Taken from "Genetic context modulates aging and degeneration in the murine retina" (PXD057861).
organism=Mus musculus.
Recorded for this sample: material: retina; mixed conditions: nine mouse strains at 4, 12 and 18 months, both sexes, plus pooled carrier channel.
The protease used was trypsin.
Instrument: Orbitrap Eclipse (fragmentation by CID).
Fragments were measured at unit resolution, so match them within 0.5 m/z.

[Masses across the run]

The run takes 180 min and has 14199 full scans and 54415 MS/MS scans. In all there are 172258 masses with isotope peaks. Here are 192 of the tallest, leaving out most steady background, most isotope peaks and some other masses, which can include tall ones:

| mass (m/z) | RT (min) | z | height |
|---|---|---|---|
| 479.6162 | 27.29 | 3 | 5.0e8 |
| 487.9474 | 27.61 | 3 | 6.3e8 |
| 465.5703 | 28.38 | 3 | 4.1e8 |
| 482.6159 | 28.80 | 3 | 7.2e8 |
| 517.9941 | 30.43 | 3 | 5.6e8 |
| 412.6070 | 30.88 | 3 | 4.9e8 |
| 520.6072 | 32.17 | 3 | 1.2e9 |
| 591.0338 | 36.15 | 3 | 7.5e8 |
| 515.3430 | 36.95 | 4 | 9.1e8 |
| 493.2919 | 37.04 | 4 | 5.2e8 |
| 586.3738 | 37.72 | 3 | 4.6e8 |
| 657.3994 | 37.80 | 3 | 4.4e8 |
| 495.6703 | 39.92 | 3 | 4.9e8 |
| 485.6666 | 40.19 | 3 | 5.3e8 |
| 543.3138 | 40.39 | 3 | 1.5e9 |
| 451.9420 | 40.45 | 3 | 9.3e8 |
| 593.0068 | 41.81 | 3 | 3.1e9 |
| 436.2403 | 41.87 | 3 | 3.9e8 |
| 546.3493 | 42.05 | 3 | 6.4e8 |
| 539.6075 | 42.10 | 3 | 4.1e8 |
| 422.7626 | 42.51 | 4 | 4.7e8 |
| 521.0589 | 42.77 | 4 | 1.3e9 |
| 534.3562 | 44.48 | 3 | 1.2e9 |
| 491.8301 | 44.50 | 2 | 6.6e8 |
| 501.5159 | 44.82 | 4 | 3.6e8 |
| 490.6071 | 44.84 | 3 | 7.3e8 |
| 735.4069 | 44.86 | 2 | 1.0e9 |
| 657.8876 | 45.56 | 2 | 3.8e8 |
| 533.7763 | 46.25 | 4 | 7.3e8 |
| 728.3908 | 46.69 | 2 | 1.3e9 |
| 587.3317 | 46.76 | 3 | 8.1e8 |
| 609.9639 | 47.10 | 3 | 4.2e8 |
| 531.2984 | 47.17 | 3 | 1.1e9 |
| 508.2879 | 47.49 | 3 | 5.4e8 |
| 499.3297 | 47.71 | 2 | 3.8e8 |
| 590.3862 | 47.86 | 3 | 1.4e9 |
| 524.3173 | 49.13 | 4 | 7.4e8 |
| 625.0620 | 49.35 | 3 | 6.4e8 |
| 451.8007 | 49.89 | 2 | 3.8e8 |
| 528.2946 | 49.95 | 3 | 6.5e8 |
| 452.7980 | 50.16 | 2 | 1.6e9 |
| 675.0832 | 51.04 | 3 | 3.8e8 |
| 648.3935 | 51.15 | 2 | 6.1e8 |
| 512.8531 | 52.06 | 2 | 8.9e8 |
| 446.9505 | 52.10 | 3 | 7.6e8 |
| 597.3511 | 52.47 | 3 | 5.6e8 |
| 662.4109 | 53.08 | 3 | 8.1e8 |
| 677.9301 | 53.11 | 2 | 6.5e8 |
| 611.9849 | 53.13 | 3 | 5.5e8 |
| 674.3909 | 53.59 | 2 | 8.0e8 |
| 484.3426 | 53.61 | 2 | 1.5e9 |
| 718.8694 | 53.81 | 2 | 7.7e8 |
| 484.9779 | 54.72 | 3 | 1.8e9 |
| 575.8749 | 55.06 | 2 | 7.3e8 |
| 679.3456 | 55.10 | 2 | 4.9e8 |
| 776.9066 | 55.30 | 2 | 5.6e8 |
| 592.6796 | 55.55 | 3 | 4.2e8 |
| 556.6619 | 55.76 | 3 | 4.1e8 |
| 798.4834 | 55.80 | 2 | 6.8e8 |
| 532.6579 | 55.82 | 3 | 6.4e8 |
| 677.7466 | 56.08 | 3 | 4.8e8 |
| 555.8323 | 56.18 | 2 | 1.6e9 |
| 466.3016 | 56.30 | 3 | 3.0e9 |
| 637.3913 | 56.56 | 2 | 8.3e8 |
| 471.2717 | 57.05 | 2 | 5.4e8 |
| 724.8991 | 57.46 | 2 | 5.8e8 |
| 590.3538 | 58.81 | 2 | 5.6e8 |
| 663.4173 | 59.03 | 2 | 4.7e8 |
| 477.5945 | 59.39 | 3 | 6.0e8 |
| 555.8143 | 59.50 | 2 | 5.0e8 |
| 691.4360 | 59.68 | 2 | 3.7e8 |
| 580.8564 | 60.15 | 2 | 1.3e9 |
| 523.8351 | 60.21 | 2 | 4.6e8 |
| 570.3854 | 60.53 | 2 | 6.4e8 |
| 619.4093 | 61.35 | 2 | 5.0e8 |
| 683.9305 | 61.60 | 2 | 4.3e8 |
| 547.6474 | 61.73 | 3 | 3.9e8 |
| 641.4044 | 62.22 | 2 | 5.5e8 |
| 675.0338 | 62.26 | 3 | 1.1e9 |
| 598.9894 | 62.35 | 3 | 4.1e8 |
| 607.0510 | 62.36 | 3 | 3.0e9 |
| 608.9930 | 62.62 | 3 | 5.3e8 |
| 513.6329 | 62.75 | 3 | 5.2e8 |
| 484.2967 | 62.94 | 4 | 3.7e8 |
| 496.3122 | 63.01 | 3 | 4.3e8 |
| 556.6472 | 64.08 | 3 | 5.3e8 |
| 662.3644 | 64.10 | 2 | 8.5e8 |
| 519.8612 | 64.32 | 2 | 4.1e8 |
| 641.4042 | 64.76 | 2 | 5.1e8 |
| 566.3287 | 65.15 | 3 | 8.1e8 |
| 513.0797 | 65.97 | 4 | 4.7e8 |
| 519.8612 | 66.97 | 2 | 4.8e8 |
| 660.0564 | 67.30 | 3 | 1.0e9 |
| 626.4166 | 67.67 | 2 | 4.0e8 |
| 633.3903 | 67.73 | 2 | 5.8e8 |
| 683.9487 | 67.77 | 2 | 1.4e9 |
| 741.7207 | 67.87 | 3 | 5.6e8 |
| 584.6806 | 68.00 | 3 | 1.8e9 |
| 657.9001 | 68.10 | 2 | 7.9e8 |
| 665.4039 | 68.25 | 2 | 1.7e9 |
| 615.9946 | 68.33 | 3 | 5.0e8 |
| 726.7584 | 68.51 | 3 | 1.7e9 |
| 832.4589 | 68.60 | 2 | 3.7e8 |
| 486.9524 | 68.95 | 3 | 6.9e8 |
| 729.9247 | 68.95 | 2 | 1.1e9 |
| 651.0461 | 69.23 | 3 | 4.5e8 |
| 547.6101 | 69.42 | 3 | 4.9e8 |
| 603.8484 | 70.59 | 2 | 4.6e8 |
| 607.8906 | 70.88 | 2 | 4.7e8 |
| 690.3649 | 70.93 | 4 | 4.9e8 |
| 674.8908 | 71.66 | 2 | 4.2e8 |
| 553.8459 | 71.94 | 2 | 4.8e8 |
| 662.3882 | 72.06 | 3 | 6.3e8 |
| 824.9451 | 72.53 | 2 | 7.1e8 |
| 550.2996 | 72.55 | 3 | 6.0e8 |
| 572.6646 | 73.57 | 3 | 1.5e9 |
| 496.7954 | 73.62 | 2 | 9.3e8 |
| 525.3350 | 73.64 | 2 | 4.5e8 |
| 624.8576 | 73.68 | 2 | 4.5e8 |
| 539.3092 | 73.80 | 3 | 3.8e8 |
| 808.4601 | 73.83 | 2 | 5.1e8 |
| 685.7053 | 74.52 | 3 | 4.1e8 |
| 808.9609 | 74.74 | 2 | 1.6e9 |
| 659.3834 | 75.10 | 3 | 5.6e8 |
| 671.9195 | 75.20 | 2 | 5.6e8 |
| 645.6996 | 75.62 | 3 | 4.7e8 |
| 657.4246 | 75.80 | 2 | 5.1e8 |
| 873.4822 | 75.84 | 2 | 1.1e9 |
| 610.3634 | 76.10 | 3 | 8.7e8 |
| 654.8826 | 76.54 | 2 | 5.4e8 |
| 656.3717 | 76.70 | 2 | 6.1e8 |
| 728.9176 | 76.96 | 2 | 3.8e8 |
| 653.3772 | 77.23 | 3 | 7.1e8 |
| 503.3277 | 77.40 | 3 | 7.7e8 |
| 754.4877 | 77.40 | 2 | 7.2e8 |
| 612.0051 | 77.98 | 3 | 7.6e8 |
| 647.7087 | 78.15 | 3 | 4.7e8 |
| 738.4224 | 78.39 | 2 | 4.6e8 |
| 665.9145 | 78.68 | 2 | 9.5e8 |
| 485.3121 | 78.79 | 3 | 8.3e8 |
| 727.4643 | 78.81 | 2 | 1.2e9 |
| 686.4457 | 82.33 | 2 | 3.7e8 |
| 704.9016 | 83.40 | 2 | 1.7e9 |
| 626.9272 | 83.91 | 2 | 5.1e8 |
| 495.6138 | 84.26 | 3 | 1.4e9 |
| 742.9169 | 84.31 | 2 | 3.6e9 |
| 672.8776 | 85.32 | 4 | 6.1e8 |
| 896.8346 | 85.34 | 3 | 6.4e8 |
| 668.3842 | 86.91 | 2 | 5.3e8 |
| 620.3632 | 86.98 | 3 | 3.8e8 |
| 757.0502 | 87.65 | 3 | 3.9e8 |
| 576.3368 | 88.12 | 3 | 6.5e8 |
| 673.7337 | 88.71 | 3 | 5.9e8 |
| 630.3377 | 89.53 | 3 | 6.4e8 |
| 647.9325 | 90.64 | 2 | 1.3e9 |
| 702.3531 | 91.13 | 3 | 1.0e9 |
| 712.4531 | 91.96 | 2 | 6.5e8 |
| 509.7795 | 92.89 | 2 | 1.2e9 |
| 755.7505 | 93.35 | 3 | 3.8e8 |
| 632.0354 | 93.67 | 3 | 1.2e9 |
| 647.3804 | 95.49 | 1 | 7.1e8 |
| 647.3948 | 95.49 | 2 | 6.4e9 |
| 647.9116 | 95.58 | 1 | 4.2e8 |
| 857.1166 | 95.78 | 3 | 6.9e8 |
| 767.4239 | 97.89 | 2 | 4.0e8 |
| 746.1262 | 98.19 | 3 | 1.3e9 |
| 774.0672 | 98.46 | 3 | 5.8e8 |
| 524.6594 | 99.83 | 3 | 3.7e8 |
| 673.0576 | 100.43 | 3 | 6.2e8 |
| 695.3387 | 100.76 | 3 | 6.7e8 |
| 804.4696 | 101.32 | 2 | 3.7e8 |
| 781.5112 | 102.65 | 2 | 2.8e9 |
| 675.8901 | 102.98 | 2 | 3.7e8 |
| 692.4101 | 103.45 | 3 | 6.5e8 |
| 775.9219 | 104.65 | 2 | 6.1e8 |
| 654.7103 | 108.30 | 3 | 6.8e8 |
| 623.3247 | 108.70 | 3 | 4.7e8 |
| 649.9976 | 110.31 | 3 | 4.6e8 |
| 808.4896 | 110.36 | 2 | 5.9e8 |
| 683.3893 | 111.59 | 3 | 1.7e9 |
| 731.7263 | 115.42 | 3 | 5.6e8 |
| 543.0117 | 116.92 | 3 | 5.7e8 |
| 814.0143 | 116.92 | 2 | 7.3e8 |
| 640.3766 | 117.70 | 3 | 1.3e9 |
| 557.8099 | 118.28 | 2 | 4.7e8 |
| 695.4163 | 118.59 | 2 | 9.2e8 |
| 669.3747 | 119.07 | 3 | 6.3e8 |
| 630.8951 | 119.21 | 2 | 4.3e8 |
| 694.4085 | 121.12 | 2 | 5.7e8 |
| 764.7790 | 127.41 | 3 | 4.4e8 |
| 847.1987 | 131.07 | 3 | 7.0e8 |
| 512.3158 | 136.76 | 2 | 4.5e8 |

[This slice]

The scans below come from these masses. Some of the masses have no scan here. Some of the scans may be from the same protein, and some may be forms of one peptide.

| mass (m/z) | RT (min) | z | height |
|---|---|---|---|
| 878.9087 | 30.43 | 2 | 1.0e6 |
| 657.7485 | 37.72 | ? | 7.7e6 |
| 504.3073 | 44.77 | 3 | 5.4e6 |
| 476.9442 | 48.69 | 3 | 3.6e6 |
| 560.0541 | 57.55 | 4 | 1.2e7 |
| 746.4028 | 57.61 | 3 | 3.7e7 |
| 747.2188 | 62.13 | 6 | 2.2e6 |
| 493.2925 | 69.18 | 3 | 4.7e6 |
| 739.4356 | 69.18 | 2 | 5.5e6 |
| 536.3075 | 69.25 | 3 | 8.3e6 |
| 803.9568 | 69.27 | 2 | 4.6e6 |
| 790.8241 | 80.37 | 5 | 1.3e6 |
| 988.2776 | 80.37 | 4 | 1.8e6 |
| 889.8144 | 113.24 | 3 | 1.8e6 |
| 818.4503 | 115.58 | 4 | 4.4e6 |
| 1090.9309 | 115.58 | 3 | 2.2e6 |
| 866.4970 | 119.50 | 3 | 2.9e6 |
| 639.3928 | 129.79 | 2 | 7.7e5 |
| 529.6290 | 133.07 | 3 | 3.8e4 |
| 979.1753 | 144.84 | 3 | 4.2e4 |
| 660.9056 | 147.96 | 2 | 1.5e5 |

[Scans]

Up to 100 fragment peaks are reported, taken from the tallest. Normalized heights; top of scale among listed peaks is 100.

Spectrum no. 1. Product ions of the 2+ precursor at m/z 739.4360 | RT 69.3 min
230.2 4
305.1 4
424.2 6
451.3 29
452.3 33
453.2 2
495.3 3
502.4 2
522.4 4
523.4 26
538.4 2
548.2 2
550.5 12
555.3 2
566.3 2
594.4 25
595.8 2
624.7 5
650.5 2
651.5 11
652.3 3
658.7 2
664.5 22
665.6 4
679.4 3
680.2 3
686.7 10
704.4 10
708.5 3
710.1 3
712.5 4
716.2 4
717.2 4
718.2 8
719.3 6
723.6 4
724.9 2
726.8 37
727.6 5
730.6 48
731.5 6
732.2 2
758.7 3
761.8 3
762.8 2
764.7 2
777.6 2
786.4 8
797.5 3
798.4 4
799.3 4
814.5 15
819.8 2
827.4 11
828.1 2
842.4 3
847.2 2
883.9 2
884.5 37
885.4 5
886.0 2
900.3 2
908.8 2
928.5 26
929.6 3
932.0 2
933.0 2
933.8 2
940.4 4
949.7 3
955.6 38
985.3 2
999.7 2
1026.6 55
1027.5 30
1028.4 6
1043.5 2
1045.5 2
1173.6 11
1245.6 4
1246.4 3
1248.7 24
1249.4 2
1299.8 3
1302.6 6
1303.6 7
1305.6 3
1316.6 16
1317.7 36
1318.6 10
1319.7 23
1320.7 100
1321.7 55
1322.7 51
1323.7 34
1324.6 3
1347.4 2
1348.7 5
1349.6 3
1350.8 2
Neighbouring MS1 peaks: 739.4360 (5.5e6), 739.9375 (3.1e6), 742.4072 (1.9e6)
Match: (+304.21)-FAAGYNVK(+304.21), very high
Source protein: Phospholipid hydroperoxide glutathione peroxidase GPX4 (Gpx4, O70325)
Peak assignments:
y7: 1026.6
prec-H2O++: 730.6
y6: 955.6
y5: 884.5
b1: 452.3
y1: 451.3
b6: 928.5
b2: 523.4
b3: 594.4
y3: 664.5
b5: 814.5
y2: 550.5
y4: 827.4
b4: 651.5
a1: 424.2
y5 isotope: 885.4
y3 isotope: 665.6
b6 isotope: 929.6
a2: 495.3
b1 isotope: 453.2

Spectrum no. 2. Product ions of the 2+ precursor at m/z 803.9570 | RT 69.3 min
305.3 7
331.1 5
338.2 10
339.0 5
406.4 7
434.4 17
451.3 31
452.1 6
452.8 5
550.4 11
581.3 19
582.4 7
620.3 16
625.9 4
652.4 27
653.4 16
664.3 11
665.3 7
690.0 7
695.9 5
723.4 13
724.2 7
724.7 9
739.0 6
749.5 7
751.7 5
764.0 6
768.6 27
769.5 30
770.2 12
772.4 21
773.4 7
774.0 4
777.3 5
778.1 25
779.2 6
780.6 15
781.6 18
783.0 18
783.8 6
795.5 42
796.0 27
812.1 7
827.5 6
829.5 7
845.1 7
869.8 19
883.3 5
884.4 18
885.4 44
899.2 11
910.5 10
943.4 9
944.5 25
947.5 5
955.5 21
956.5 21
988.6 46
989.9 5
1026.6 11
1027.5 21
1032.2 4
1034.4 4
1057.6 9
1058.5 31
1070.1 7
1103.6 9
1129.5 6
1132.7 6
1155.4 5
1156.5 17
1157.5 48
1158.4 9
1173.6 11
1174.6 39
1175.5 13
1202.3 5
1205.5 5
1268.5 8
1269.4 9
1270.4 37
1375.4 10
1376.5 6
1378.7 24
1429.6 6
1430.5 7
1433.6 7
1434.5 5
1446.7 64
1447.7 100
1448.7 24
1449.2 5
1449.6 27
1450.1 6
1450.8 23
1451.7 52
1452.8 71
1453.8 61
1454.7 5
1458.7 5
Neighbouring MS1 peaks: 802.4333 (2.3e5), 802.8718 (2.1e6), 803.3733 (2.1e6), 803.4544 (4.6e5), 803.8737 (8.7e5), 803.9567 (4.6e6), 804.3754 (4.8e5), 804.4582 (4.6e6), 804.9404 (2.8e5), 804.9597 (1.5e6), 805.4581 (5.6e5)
Against scan 1, the neutral mass is about 129.04 Da heavier. Shared peaks include that scan's y1, y2, y3, y4, y5, y6 and y7. Moved by the same mass: that scan's b1 to 581.3 (b2 here), b2 to 652.4 (b3 here), b3 to 723.4 (b4 here), b4 to 780.6 (b5 here), b5 to 943.4 (b6 here).
Match: (+304.21)-EFAAGYNVK(+304.21), high
Source protein: Phospholipid hydroperoxide glutathione peroxidase GPX4 (Gpx4, O70325)
Peak assignments:
y1: 451.3
b3: 652.4
y6: 955.5
b2: 581.3
y5: 884.4
b1: 434.4
b8: 1156.5
b5: 780.6
b4: 723.4
y2: 550.4
y3: 664.3
y7: 1026.6
y8: 1173.6
b7: 1057.6
b6: 943.4
a1: 406.4
b2 isotope: 582.4
y4: 827.5

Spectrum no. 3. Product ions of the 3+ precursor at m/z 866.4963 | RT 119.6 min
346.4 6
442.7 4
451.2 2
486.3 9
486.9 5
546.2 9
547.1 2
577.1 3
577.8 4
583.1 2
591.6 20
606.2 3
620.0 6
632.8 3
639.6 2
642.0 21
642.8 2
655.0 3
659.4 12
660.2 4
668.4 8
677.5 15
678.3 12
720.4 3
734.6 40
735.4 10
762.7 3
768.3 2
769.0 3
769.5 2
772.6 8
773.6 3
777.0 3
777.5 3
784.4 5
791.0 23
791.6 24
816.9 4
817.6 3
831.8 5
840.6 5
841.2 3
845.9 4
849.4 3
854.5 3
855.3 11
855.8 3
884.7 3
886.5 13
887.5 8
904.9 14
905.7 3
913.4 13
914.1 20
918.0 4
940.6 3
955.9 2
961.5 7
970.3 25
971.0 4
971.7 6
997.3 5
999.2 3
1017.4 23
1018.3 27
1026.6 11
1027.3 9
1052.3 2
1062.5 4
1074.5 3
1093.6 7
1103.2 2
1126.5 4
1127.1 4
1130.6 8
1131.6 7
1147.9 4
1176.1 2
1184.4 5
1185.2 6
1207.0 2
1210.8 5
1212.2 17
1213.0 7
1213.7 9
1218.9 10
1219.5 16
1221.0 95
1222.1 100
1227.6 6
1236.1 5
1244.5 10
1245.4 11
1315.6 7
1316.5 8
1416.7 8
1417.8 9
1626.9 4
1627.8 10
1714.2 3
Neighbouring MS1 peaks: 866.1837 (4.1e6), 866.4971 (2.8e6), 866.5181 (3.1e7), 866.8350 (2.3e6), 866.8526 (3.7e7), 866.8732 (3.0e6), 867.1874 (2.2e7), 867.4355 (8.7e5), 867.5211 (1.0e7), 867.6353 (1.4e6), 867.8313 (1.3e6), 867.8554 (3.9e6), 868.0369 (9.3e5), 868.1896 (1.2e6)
Match: (+304.21)-K(+304.21)FSPLTANLMNLLAENGR, very high
Source protein: ATP synthase peripheral stalk subunit OSCP, mitochondrial (Atp5po, Q9DB20)
Peak assignments:
b8++: 734.6
b12++: 970.3
b9++: 791.0
y9: 1017.4
b6++: 642.0
b5++: 591.6
b17++: 1212.2
b7++: 677.5
b11-H2O++ or b11-NH3++: 904.9
b11++: 913.4
y8: 886.5
y6: 659.4
b13++: 1026.6
y11: 1244.5
y13 isotope: 1417.8
b3++: 486.3
y5: 546.2
y13: 1416.7
y7: 772.6
y8 isotope: 887.5
y10: 1130.6
y12: 1315.6
b3: 971.7
y15: 1626.9
b2: 884.7
y7 isotope: 773.6
y5 isotope: 547.1

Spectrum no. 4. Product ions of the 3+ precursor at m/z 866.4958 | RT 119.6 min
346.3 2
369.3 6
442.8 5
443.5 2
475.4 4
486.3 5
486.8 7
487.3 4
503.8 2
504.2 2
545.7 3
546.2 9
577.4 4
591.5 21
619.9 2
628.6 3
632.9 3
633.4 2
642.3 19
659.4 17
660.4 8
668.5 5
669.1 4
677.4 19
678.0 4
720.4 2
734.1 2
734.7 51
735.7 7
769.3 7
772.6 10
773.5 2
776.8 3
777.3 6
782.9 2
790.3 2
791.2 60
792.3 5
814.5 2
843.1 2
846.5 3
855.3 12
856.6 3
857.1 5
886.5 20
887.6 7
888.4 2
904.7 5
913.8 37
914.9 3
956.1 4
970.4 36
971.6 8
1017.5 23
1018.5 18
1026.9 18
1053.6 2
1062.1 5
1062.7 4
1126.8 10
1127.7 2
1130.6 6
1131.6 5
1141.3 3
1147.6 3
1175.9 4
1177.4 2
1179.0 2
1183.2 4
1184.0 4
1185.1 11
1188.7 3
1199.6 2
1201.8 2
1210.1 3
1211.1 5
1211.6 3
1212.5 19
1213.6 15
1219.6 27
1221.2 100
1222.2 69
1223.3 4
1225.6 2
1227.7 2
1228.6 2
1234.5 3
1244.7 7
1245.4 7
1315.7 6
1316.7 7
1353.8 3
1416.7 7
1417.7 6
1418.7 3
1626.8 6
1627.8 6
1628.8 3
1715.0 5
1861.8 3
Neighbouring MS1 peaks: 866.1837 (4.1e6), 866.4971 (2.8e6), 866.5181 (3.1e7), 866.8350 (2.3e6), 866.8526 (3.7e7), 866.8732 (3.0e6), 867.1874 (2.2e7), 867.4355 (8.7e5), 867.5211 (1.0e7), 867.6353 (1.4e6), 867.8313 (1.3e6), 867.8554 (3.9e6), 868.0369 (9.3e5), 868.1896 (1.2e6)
Same precursor as scan 3 and at about the same time. Recurring here: scan 3's y7, y8, y9, y10, y11, y12, y13 and y15.
Match: (+304.21)-K(+304.21)FSPLTANLMNLLAENGR, very high
Source protein: ATP synthase peripheral stalk subunit OSCP, mitochondrial (Atp5po, Q9DB20)
Peak assignments:
b9++: 791.2
b8++: 734.7
b11++: 913.8
b12++: 970.4
y9: 1017.5
b5++: 591.5
y8: 886.5
b6++ or y6-NH3: 642.3
b17++: 1212.5
b7++: 677.4
b13++: 1026.9
y9 isotope: 1018.5
y6: 659.4
b15++: 1126.8
y7: 772.6
y5: 546.2
y6 isotope: 660.4
y13: 1416.7
y8 isotope: 887.6
y11: 1244.7
y10: 1130.6
y12: 1315.7
y15 isotope: 1627.8
b1++: 369.3
y13 isotope: 1417.7
y15: 1626.8
b3++: 486.3
b14++: 1062.1
y10 isotope: 1131.6
b2++: 442.8
y4: 475.4
b7: 1353.8
y7 isotope: 773.5
y3: 346.3

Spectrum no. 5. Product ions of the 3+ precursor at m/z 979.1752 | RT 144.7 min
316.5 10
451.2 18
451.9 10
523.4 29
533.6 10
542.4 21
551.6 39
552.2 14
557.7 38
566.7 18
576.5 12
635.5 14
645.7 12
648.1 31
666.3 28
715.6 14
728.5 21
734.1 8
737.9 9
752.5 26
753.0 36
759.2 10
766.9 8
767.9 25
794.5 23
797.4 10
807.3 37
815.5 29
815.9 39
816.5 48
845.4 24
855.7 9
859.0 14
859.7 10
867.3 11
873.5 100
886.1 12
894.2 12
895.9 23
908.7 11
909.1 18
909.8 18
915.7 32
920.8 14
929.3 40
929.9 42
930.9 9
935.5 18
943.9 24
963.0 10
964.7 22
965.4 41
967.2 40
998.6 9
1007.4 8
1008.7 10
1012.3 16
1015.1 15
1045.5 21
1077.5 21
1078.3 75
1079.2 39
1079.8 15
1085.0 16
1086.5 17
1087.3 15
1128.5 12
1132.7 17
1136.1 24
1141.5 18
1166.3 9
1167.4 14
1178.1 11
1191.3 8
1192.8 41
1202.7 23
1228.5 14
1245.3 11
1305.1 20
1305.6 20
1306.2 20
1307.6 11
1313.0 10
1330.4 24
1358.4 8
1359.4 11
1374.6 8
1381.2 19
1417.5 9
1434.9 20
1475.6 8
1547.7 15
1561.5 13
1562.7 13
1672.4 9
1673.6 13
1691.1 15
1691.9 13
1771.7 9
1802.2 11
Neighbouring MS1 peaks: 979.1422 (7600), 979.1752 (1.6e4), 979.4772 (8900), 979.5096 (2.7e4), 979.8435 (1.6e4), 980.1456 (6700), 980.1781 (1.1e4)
Match: (+304.21)-IDDFIHSLEQQNIALEVDAFGTR, very high
Source protein: ABC-type organic anion transporter ABCA8A (Abca8a, Q8K442)
Peak assignments:
y10: 1078.3
b13++: 929.9
b14++: 965.4
b18++: 1192.8
y10 isotope: 1079.2
b11++: 815.9
b3: 648.1
b6++: 523.4
y6: 666.3
b6: 1045.5
y12: 1305.6
b22++: 1381.2
b7++: 566.7
b7: 1132.7
b19++: 1228.5
y8: 894.2
b9: 1374.6
y9: 1007.4

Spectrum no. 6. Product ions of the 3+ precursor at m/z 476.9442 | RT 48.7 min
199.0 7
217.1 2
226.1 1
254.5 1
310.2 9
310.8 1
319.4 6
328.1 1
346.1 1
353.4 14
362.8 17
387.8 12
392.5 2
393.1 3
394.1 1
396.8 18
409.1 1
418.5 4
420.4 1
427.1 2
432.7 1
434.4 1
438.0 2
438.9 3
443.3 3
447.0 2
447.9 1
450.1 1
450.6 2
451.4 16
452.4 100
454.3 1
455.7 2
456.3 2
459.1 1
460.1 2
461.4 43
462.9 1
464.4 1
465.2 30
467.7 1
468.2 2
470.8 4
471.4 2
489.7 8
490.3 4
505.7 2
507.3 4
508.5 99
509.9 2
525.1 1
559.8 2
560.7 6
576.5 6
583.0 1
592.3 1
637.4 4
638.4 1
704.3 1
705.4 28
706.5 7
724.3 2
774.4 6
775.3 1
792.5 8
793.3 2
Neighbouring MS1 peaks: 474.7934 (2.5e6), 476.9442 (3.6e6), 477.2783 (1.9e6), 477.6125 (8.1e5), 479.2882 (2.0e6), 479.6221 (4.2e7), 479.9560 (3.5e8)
Match: (+304.21)-LSAESEGK(+304.21), very high
Source protein: ABC-type organic anion transporter ABCA8A (Abca8a, Q8K442)
Peak assignments:
b6-H2O++: 452.4
y2: 508.5
b6++: 461.4
b4: 705.4
b5++: 396.8
y4++: 362.8
y1: 451.4
b4++: 353.4
b5-H2O++: 387.8
b7++: 489.7
b5: 792.5
b3: 576.5
b5-H2O: 774.4
y3++: 319.4
y3: 637.4
b5 isotope: 793.3
y4: 724.3
b5-H2O isotope: 775.3
y3 isotope: 638.4

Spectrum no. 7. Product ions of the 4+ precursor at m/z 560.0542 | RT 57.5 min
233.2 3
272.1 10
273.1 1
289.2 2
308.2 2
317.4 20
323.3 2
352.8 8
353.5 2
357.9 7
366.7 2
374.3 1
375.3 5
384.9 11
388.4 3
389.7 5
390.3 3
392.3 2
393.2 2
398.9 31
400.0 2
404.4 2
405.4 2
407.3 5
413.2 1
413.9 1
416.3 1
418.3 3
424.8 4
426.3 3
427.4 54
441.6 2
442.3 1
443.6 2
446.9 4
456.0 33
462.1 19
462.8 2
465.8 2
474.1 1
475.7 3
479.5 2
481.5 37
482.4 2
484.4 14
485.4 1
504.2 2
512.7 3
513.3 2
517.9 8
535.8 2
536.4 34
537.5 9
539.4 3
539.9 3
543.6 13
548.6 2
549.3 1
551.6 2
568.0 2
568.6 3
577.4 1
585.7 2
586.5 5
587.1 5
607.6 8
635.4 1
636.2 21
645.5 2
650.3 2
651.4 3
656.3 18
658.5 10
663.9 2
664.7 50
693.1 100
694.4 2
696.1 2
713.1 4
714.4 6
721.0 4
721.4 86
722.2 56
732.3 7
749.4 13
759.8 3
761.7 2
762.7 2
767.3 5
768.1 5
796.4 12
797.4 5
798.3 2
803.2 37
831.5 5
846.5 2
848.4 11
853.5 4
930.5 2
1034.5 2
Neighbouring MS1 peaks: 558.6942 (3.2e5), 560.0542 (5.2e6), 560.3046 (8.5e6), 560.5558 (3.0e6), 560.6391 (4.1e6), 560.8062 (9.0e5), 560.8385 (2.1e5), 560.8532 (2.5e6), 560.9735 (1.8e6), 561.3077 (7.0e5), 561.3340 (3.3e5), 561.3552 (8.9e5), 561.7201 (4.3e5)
Match: (+304.21)-SSGPYGGGGQYFAK(+304.21)PR, very high
Source protein: Heterogeneous nuclear ribonucleoprotein A1 (Hnrnpa1, P49312)
Peak assignments:
y10++: 693.1
y11++: 721.4
b6++: 427.4
y9++: 664.7
y11+++: 481.5
y12++: 803.2
b3: 536.4
b7++: 456.0
b5++: 398.9
y8++: 636.2
b4++: 317.4
y5++: 462.1
b8++: 484.4
y6++: 543.6
b5: 796.4
b11++: 658.5
y2: 272.1
b3 isotope: 537.5
b5 isotope: 797.4
b6: 853.5
b1: 392.3

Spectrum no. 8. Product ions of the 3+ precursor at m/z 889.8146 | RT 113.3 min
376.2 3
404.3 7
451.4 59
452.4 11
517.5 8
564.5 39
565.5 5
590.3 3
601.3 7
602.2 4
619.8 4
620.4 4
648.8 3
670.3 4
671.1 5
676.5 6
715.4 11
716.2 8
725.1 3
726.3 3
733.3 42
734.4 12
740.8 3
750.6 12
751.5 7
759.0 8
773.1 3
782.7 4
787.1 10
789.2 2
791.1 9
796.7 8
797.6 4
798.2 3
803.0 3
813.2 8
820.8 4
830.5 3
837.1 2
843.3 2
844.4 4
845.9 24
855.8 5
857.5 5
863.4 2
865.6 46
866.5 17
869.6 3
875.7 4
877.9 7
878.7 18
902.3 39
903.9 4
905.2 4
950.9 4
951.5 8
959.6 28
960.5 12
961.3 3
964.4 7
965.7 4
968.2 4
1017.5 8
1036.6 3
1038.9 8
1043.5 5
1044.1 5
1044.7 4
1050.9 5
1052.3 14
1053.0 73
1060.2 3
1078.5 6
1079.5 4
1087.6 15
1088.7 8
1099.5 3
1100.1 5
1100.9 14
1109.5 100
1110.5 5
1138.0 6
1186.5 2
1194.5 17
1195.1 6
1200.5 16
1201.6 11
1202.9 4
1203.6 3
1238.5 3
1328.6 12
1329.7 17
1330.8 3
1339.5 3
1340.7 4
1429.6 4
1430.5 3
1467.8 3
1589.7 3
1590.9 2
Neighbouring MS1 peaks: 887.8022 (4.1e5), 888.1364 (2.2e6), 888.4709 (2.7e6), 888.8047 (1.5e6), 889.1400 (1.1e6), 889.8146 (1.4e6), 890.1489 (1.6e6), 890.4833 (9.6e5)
Match: (+304.21)-VITDPEQLQTC(+57.02)NVDWLK(+304.21), very high
Source protein: D-2-hydroxyglutarate dehydrogenase, mitochondrial (D2hgdh, Q8CIM3)
Peak assignments:
b16++: 1109.5
y1: 451.4
y4: 865.6
b4: 733.3
y2: 564.5
b13++: 902.3
b6 or b14++: 959.6
y4 isotope: 866.5
b8: 1200.5
b7: 1087.6
b15++: 1052.3
b9: 1328.6
y3: 750.6
b8 isotope: 1201.6
b10++ or b4-H2O: 715.4
y1 isotope: 452.4
y10++: 791.1
b7 isotope: 1088.7
b2: 517.5
b1: 404.3
y3 isotope: 751.5
y2 isotope: 565.5
y13++: 968.2
b5: 830.5
y9: 1467.8

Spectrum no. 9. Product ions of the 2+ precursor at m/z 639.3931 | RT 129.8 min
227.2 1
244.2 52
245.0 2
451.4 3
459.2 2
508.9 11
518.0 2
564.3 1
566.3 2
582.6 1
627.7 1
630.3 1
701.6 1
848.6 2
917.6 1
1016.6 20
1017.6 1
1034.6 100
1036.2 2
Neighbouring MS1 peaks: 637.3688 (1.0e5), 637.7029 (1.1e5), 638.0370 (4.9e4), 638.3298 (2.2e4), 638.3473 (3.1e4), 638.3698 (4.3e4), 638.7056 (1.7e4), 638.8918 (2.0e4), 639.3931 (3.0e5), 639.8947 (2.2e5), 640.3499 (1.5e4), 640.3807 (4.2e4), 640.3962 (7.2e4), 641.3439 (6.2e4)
Match: (+304.21)-AVLLFSVPQ, high
Source protein: Cytosolic endo-beta-N-acetylglucosaminidase (Engase, Q8BX80)
Peak assignments:
b7: 1034.6
y2: 244.2
b7-H2O: 1016.6
b5: 848.6
b6-H2O: 917.6
b7-H2O isotope: 1017.6
b4: 701.6

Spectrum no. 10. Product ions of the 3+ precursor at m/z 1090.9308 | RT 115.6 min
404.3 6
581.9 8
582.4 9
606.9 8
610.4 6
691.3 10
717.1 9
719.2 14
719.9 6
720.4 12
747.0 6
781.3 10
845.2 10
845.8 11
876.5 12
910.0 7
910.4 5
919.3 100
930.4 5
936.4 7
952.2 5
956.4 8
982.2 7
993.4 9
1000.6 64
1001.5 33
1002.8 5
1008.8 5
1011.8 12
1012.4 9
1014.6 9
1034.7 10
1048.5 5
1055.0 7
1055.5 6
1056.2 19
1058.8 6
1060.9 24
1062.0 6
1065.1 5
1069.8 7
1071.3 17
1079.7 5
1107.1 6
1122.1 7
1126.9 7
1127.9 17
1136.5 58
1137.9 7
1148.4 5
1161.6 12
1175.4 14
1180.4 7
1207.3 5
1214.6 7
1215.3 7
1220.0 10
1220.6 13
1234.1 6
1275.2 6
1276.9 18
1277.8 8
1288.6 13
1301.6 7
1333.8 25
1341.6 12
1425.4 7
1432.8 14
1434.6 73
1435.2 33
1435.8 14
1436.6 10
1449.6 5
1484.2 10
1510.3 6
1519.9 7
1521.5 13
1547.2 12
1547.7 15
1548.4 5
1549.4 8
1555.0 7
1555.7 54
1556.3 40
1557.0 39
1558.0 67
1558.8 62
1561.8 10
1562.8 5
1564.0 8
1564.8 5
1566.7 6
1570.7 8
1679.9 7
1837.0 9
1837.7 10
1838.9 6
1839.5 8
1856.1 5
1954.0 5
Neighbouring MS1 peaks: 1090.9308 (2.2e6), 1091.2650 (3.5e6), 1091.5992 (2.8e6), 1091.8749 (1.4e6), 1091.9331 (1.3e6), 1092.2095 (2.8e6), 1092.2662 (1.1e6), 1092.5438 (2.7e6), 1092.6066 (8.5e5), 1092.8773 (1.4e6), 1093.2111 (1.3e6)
Match: (+304.21)-VWTANALTSADFQEK(+304.21)PAIIASC(+57.02)LR, very high
Source protein: ABC-type organic anion transporter ABCA8A (Abca8a, Q8K442)
Peak assignments:
y13++: 919.3
b11 or y23++: 1434.6
y9: 1000.6
b15++: 1136.5
y9 isotope: 1001.5
b18++: 1276.9
y10: 1432.8
y6: 719.2
b8: 1161.6
b5: 876.5
y22++: 1341.6
y15++: 1011.8
y12++: 845.8
b17++: 1220.0
y11: 1561.8
b3: 691.3
y13: 1837.0
y10++: 717.1
b1: 404.3
y16++: 1055.5
y11 isotope: 1562.8

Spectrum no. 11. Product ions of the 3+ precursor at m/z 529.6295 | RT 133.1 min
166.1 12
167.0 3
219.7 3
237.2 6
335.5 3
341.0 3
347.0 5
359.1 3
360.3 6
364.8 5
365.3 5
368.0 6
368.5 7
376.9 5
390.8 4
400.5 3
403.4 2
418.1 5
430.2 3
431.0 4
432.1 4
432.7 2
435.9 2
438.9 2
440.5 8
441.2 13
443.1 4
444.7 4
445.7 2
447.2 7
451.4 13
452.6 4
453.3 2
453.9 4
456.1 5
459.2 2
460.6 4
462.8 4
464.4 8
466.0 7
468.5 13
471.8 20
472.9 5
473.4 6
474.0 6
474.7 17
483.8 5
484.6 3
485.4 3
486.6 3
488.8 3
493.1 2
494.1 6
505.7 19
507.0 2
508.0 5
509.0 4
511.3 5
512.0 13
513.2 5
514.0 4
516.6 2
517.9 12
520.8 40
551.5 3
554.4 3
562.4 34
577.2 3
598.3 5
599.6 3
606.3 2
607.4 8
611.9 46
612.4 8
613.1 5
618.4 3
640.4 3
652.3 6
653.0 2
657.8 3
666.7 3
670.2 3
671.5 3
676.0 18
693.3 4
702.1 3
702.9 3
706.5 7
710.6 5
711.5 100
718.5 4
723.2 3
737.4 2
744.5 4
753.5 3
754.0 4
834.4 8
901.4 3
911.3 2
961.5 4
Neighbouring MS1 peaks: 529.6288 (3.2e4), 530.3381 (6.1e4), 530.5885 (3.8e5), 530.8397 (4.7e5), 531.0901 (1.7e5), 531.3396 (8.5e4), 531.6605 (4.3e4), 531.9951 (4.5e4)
Match: (+304.21)-VFTTQELVQAF, high
Source protein: Activator of 90 kDa heat shock protein ATPase homolog 1 (Ahsa1, Q8BK64)
Peak assignments:
b10++: 711.5
b8++: 611.9
b7++: 562.4
b6++: 505.7
b9++: 676.0
b5++: 441.2
y1: 166.1
y7: 834.4
y2: 237.2
b3: 652.3
y3: 365.3
b2: 551.5
b4: 753.5

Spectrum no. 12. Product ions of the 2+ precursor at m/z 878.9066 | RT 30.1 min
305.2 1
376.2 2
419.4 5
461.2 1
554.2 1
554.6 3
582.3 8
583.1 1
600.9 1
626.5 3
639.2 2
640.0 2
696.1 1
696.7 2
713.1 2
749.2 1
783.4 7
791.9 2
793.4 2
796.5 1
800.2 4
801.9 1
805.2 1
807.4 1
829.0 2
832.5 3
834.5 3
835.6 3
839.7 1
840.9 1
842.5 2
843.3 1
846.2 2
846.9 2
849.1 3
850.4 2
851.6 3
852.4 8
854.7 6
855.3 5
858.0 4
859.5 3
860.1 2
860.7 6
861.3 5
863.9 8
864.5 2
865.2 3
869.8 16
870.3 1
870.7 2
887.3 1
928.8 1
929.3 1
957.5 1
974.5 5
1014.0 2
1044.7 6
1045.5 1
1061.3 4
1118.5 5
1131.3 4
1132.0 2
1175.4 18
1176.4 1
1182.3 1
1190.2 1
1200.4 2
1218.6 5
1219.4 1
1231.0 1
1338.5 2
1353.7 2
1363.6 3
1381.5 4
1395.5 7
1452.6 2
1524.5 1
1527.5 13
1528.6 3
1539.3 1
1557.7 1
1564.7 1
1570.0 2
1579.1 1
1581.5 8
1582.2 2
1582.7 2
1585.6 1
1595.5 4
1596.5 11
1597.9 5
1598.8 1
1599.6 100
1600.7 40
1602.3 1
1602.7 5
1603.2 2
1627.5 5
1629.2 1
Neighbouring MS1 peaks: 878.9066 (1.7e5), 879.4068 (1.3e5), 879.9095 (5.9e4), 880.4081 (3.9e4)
Match: (+304.21)-GGYGGSSSSSSYGSGR, very high
Source protein: Heterogeneous nuclear ribonucleoprotein A1 (Hnrnpa1, P49312)
Peak assignments:
y13: 1175.4
prec-H2O++: 869.8
b7-H2O: 852.4
b3: 582.3
y15: 1395.5
b9: 1044.7
b11: 1218.6
y10: 974.5
b2: 419.4
y12: 1118.5
y8: 800.2
b10: 1131.3
y11: 1061.3
b12: 1381.5
y6: 626.5
b12-H2O: 1363.6
b4: 639.2
y13 isotope: 1176.4
b3 isotope: 583.1
b11 isotope: 1219.4
b9 isotope: 1045.5

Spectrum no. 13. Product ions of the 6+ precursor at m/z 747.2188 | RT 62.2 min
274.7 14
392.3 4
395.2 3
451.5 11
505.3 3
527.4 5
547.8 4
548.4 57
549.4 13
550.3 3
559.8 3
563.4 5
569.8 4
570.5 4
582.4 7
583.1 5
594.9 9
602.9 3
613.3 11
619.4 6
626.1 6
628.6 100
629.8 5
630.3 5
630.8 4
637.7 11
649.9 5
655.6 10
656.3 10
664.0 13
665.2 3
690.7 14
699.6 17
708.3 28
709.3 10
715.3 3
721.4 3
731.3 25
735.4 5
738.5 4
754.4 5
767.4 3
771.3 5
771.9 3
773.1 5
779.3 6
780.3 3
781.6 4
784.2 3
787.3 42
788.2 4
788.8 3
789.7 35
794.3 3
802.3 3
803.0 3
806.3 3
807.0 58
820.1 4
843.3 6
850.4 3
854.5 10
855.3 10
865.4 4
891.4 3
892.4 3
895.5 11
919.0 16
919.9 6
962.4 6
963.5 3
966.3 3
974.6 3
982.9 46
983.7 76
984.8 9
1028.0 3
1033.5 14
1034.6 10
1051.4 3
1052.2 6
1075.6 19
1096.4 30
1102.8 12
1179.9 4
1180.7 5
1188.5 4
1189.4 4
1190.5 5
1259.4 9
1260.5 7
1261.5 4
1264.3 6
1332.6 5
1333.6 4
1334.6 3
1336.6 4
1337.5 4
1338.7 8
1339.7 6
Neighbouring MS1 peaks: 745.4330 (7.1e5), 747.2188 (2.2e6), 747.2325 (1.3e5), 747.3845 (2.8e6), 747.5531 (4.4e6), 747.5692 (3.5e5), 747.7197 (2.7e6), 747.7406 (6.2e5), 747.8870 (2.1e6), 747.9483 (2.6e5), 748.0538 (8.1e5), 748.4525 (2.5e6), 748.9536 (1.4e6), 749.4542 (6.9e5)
Match: (+304.21)-AEPEK(+304.21)SEGAAEEQPEPAPAPEQEAAAPGPAAGGEAPK(+304.21), very high
Source protein: Brain acid soluble protein 1 (Basp1, Q91XV3)
Peak assignments:
y11++: 628.6
y2: 548.4
b13++: 982.9
y21++ or b15++: 1096.4
b4: 731.3
y13++: 699.6
b12++: 919.0
y2++: 274.7
b7++: 690.7
y2 isotope: 549.4
y12++: 664.0
y1: 451.5
b11++: 854.5
b19++: 1264.3
y3: 619.4
b2: 505.3

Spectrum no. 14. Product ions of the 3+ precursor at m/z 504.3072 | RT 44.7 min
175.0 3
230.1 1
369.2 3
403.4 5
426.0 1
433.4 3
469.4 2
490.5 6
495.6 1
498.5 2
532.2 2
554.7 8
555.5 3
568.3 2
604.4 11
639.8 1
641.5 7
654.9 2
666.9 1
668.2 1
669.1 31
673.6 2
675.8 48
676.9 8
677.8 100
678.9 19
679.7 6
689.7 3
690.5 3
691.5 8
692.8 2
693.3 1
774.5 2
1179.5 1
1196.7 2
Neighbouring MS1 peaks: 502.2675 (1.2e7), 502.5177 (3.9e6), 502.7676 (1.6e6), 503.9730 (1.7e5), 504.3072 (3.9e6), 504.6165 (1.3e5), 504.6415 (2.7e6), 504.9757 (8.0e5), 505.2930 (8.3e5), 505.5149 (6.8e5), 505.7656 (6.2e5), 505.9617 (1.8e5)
Match: (+304.21)-K(+304.21)LEEVER, high
Source protein: Eukaryotic translation initiation factor 3 subunit A (Eif3a, P23116)
Peak assignments:
b6++: 669.1
b5++: 604.4
b4++: 554.7
b3++: 490.5
y3: 403.4
y1: 175.0
b1++: 369.2
y4: 532.2

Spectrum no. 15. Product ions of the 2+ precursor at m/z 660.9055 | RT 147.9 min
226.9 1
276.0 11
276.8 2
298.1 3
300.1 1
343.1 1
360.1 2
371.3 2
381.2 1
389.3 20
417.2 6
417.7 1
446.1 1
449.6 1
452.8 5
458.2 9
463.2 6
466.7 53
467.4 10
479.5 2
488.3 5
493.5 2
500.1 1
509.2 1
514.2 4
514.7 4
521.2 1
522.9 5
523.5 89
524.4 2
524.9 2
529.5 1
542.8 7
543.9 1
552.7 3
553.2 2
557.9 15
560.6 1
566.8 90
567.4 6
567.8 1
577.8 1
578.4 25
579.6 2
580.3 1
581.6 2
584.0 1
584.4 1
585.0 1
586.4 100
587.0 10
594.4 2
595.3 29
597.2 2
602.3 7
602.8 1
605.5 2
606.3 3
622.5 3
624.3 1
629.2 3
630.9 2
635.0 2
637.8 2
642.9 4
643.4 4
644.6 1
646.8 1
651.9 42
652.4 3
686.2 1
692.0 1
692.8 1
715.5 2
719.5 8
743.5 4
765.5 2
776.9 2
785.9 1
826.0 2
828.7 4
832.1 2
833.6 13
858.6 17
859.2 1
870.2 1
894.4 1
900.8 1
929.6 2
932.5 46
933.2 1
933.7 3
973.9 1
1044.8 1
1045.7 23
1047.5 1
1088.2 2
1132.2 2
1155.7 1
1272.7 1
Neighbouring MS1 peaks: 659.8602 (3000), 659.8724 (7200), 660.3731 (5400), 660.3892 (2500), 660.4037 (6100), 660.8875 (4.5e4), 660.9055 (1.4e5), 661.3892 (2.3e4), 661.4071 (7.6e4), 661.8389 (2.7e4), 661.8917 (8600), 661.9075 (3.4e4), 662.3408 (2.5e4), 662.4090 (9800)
Match: (+304.21)-STLLNVLSGL, very high
Source protein: ABC-type organic anion transporter ABCA8A (Abca8a, Q8K442)
Peak assignments:
b6: 932.5
prec-H2O++: 651.9
a3: 578.4
b7: 1045.7
y4: 389.3
b5: 833.6
y3: 276.0
b4: 719.5
y6: 602.3
y5: 488.3
y8: 828.7
b3: 606.3
y4-H2O: 371.3

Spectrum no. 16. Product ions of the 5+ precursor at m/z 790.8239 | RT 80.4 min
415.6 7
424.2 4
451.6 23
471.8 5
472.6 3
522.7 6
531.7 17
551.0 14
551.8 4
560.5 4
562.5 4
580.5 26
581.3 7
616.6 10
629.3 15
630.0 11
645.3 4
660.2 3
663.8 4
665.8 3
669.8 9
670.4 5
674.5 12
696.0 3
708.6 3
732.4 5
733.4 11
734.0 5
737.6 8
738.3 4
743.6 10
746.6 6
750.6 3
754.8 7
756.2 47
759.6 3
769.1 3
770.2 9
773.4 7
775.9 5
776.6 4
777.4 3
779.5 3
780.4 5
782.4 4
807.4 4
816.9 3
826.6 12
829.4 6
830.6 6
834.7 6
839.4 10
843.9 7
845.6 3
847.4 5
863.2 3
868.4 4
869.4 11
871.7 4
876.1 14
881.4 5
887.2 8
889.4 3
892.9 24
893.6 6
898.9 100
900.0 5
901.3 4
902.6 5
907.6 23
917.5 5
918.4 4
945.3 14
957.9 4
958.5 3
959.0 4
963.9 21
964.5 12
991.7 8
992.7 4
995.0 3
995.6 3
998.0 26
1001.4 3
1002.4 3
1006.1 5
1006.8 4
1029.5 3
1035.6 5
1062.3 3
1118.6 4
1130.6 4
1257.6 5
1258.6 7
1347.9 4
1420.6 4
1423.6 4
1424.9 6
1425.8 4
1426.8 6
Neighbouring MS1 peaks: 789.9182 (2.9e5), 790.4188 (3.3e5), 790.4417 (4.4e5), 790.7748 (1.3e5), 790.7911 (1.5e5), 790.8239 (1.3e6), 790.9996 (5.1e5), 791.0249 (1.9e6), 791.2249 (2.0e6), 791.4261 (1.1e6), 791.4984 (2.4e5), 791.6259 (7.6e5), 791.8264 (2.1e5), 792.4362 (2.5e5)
Match: (+304.21)-AVDGVTLTGINQTGDQSGQNK(+304.21)PGSVSSYEK(+304.21), very high
Source protein: a variant or close relative of Protein kinase C and casein kinase substrate in neurons protein 2 (Pacsin2, Q9WVE8)
Peak assignments:
b21+++: 898.9
y23+++: 998.0
y2: 580.5
y20+++: 907.6
y1: 451.6
b8++: 531.7
y9++ or b4-H2O: 629.3
y21+++: 945.3
y18+++: 826.6
y19+++: 869.4
b10++: 616.6
y3: 743.6
b12++: 737.6
b5: 746.6
b9: 1118.6

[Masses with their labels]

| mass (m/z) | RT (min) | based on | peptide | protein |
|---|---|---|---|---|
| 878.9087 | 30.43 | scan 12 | (+304.21)-GGYGGSSSSSSYGSGR | Hnrnpa1 |
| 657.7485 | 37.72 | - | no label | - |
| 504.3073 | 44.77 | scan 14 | (+304.21)-K(+304.21)LEEVER | Eif3a |
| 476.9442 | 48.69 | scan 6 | (+304.21)-LSAESEGK(+304.21) | Abca8a |
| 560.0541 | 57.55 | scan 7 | (+304.21)-SSGPYGGGGQYFAK(+304.21)PR | Hnrnpa1 |
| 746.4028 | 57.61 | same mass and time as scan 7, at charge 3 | (+304.21)-SSGPYGGGGQYFAK(+304.21)PR | Hnrnpa1 |
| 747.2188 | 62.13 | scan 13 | (+304.21)-AEPEK(+304.21)SEGAAEEQPEPAPAPEQEAAAPGPAAGGEAPK(+304.21) | Basp1 |
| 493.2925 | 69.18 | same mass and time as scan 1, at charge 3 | (+304.21)-FAAGYNVK(+304.21) | Gpx4 |
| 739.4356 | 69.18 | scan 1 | (+304.21)-FAAGYNVK(+304.21) | Gpx4 |
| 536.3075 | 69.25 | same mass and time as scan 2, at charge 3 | (+304.21)-EFAAGYNVK(+304.21) | Gpx4 |
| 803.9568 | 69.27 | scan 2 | (+304.21)-EFAAGYNVK(+304.21) | Gpx4 |
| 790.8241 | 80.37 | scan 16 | (+304.21)-AVDGVTLTGINQTGDQSGQNK(+304.21)PGSVSSYEK(+304.21) | a variant or close relative of Pacsin2 |
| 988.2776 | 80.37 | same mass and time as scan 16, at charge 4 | (+304.21)-AVDGVTLTGINQTGDQSGQNK(+304.21)PGSVSSYEK(+304.21) | a variant or close relative of Pacsin2 |
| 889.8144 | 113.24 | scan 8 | (+304.21)-VITDPEQLQTC(+57.02)NVDWLK(+304.21) | D2hgdh |
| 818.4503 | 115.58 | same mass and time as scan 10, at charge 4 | (+304.21)-VWTANALTSADFQEK(+304.21)PAIIASC(+57.02)LR | Abca8a |
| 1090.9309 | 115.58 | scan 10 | (+304.21)-VWTANALTSADFQEK(+304.21)PAIIASC(+57.02)LR | Abca8a |
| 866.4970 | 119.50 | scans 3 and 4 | (+304.21)-K(+304.21)FSPLTANLMNLLAENGR | Atp5po |
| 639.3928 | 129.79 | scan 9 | (+304.21)-AVLLFSVPQ | Engase |
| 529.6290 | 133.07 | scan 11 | (+304.21)-VFTTQELVQAF | Ahsa1 |
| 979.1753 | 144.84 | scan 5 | (+304.21)-IDDFIHSLEQQNIALEVDAFGTR | Abca8a |
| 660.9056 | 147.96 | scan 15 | (+304.21)-STLLNVLSGL | Abca8a |

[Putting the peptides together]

- Scans 1 and 2: 2 peptides of Phospholipid hydroperoxide glutathione peroxidase GPX4 (Gpx4, O70325). These scans cover residues 118-126 of its 197 residues.
- Scans 5, 6, 10 and 15: 4 peptides of ABC-type organic anion transporter ABCA8A (Abca8a, Q8K442). These scans cover residues 521-530, 736-743, 923-945 and 1262-1285 of its 1620 residues.
- Scans 7 and 12: 2 peptides of Heterogeneous nuclear ribonucleoprotein A1 (Hnrnpa1, P49312). These scans cover residues 285-300 and 303-318 of its 320 residues.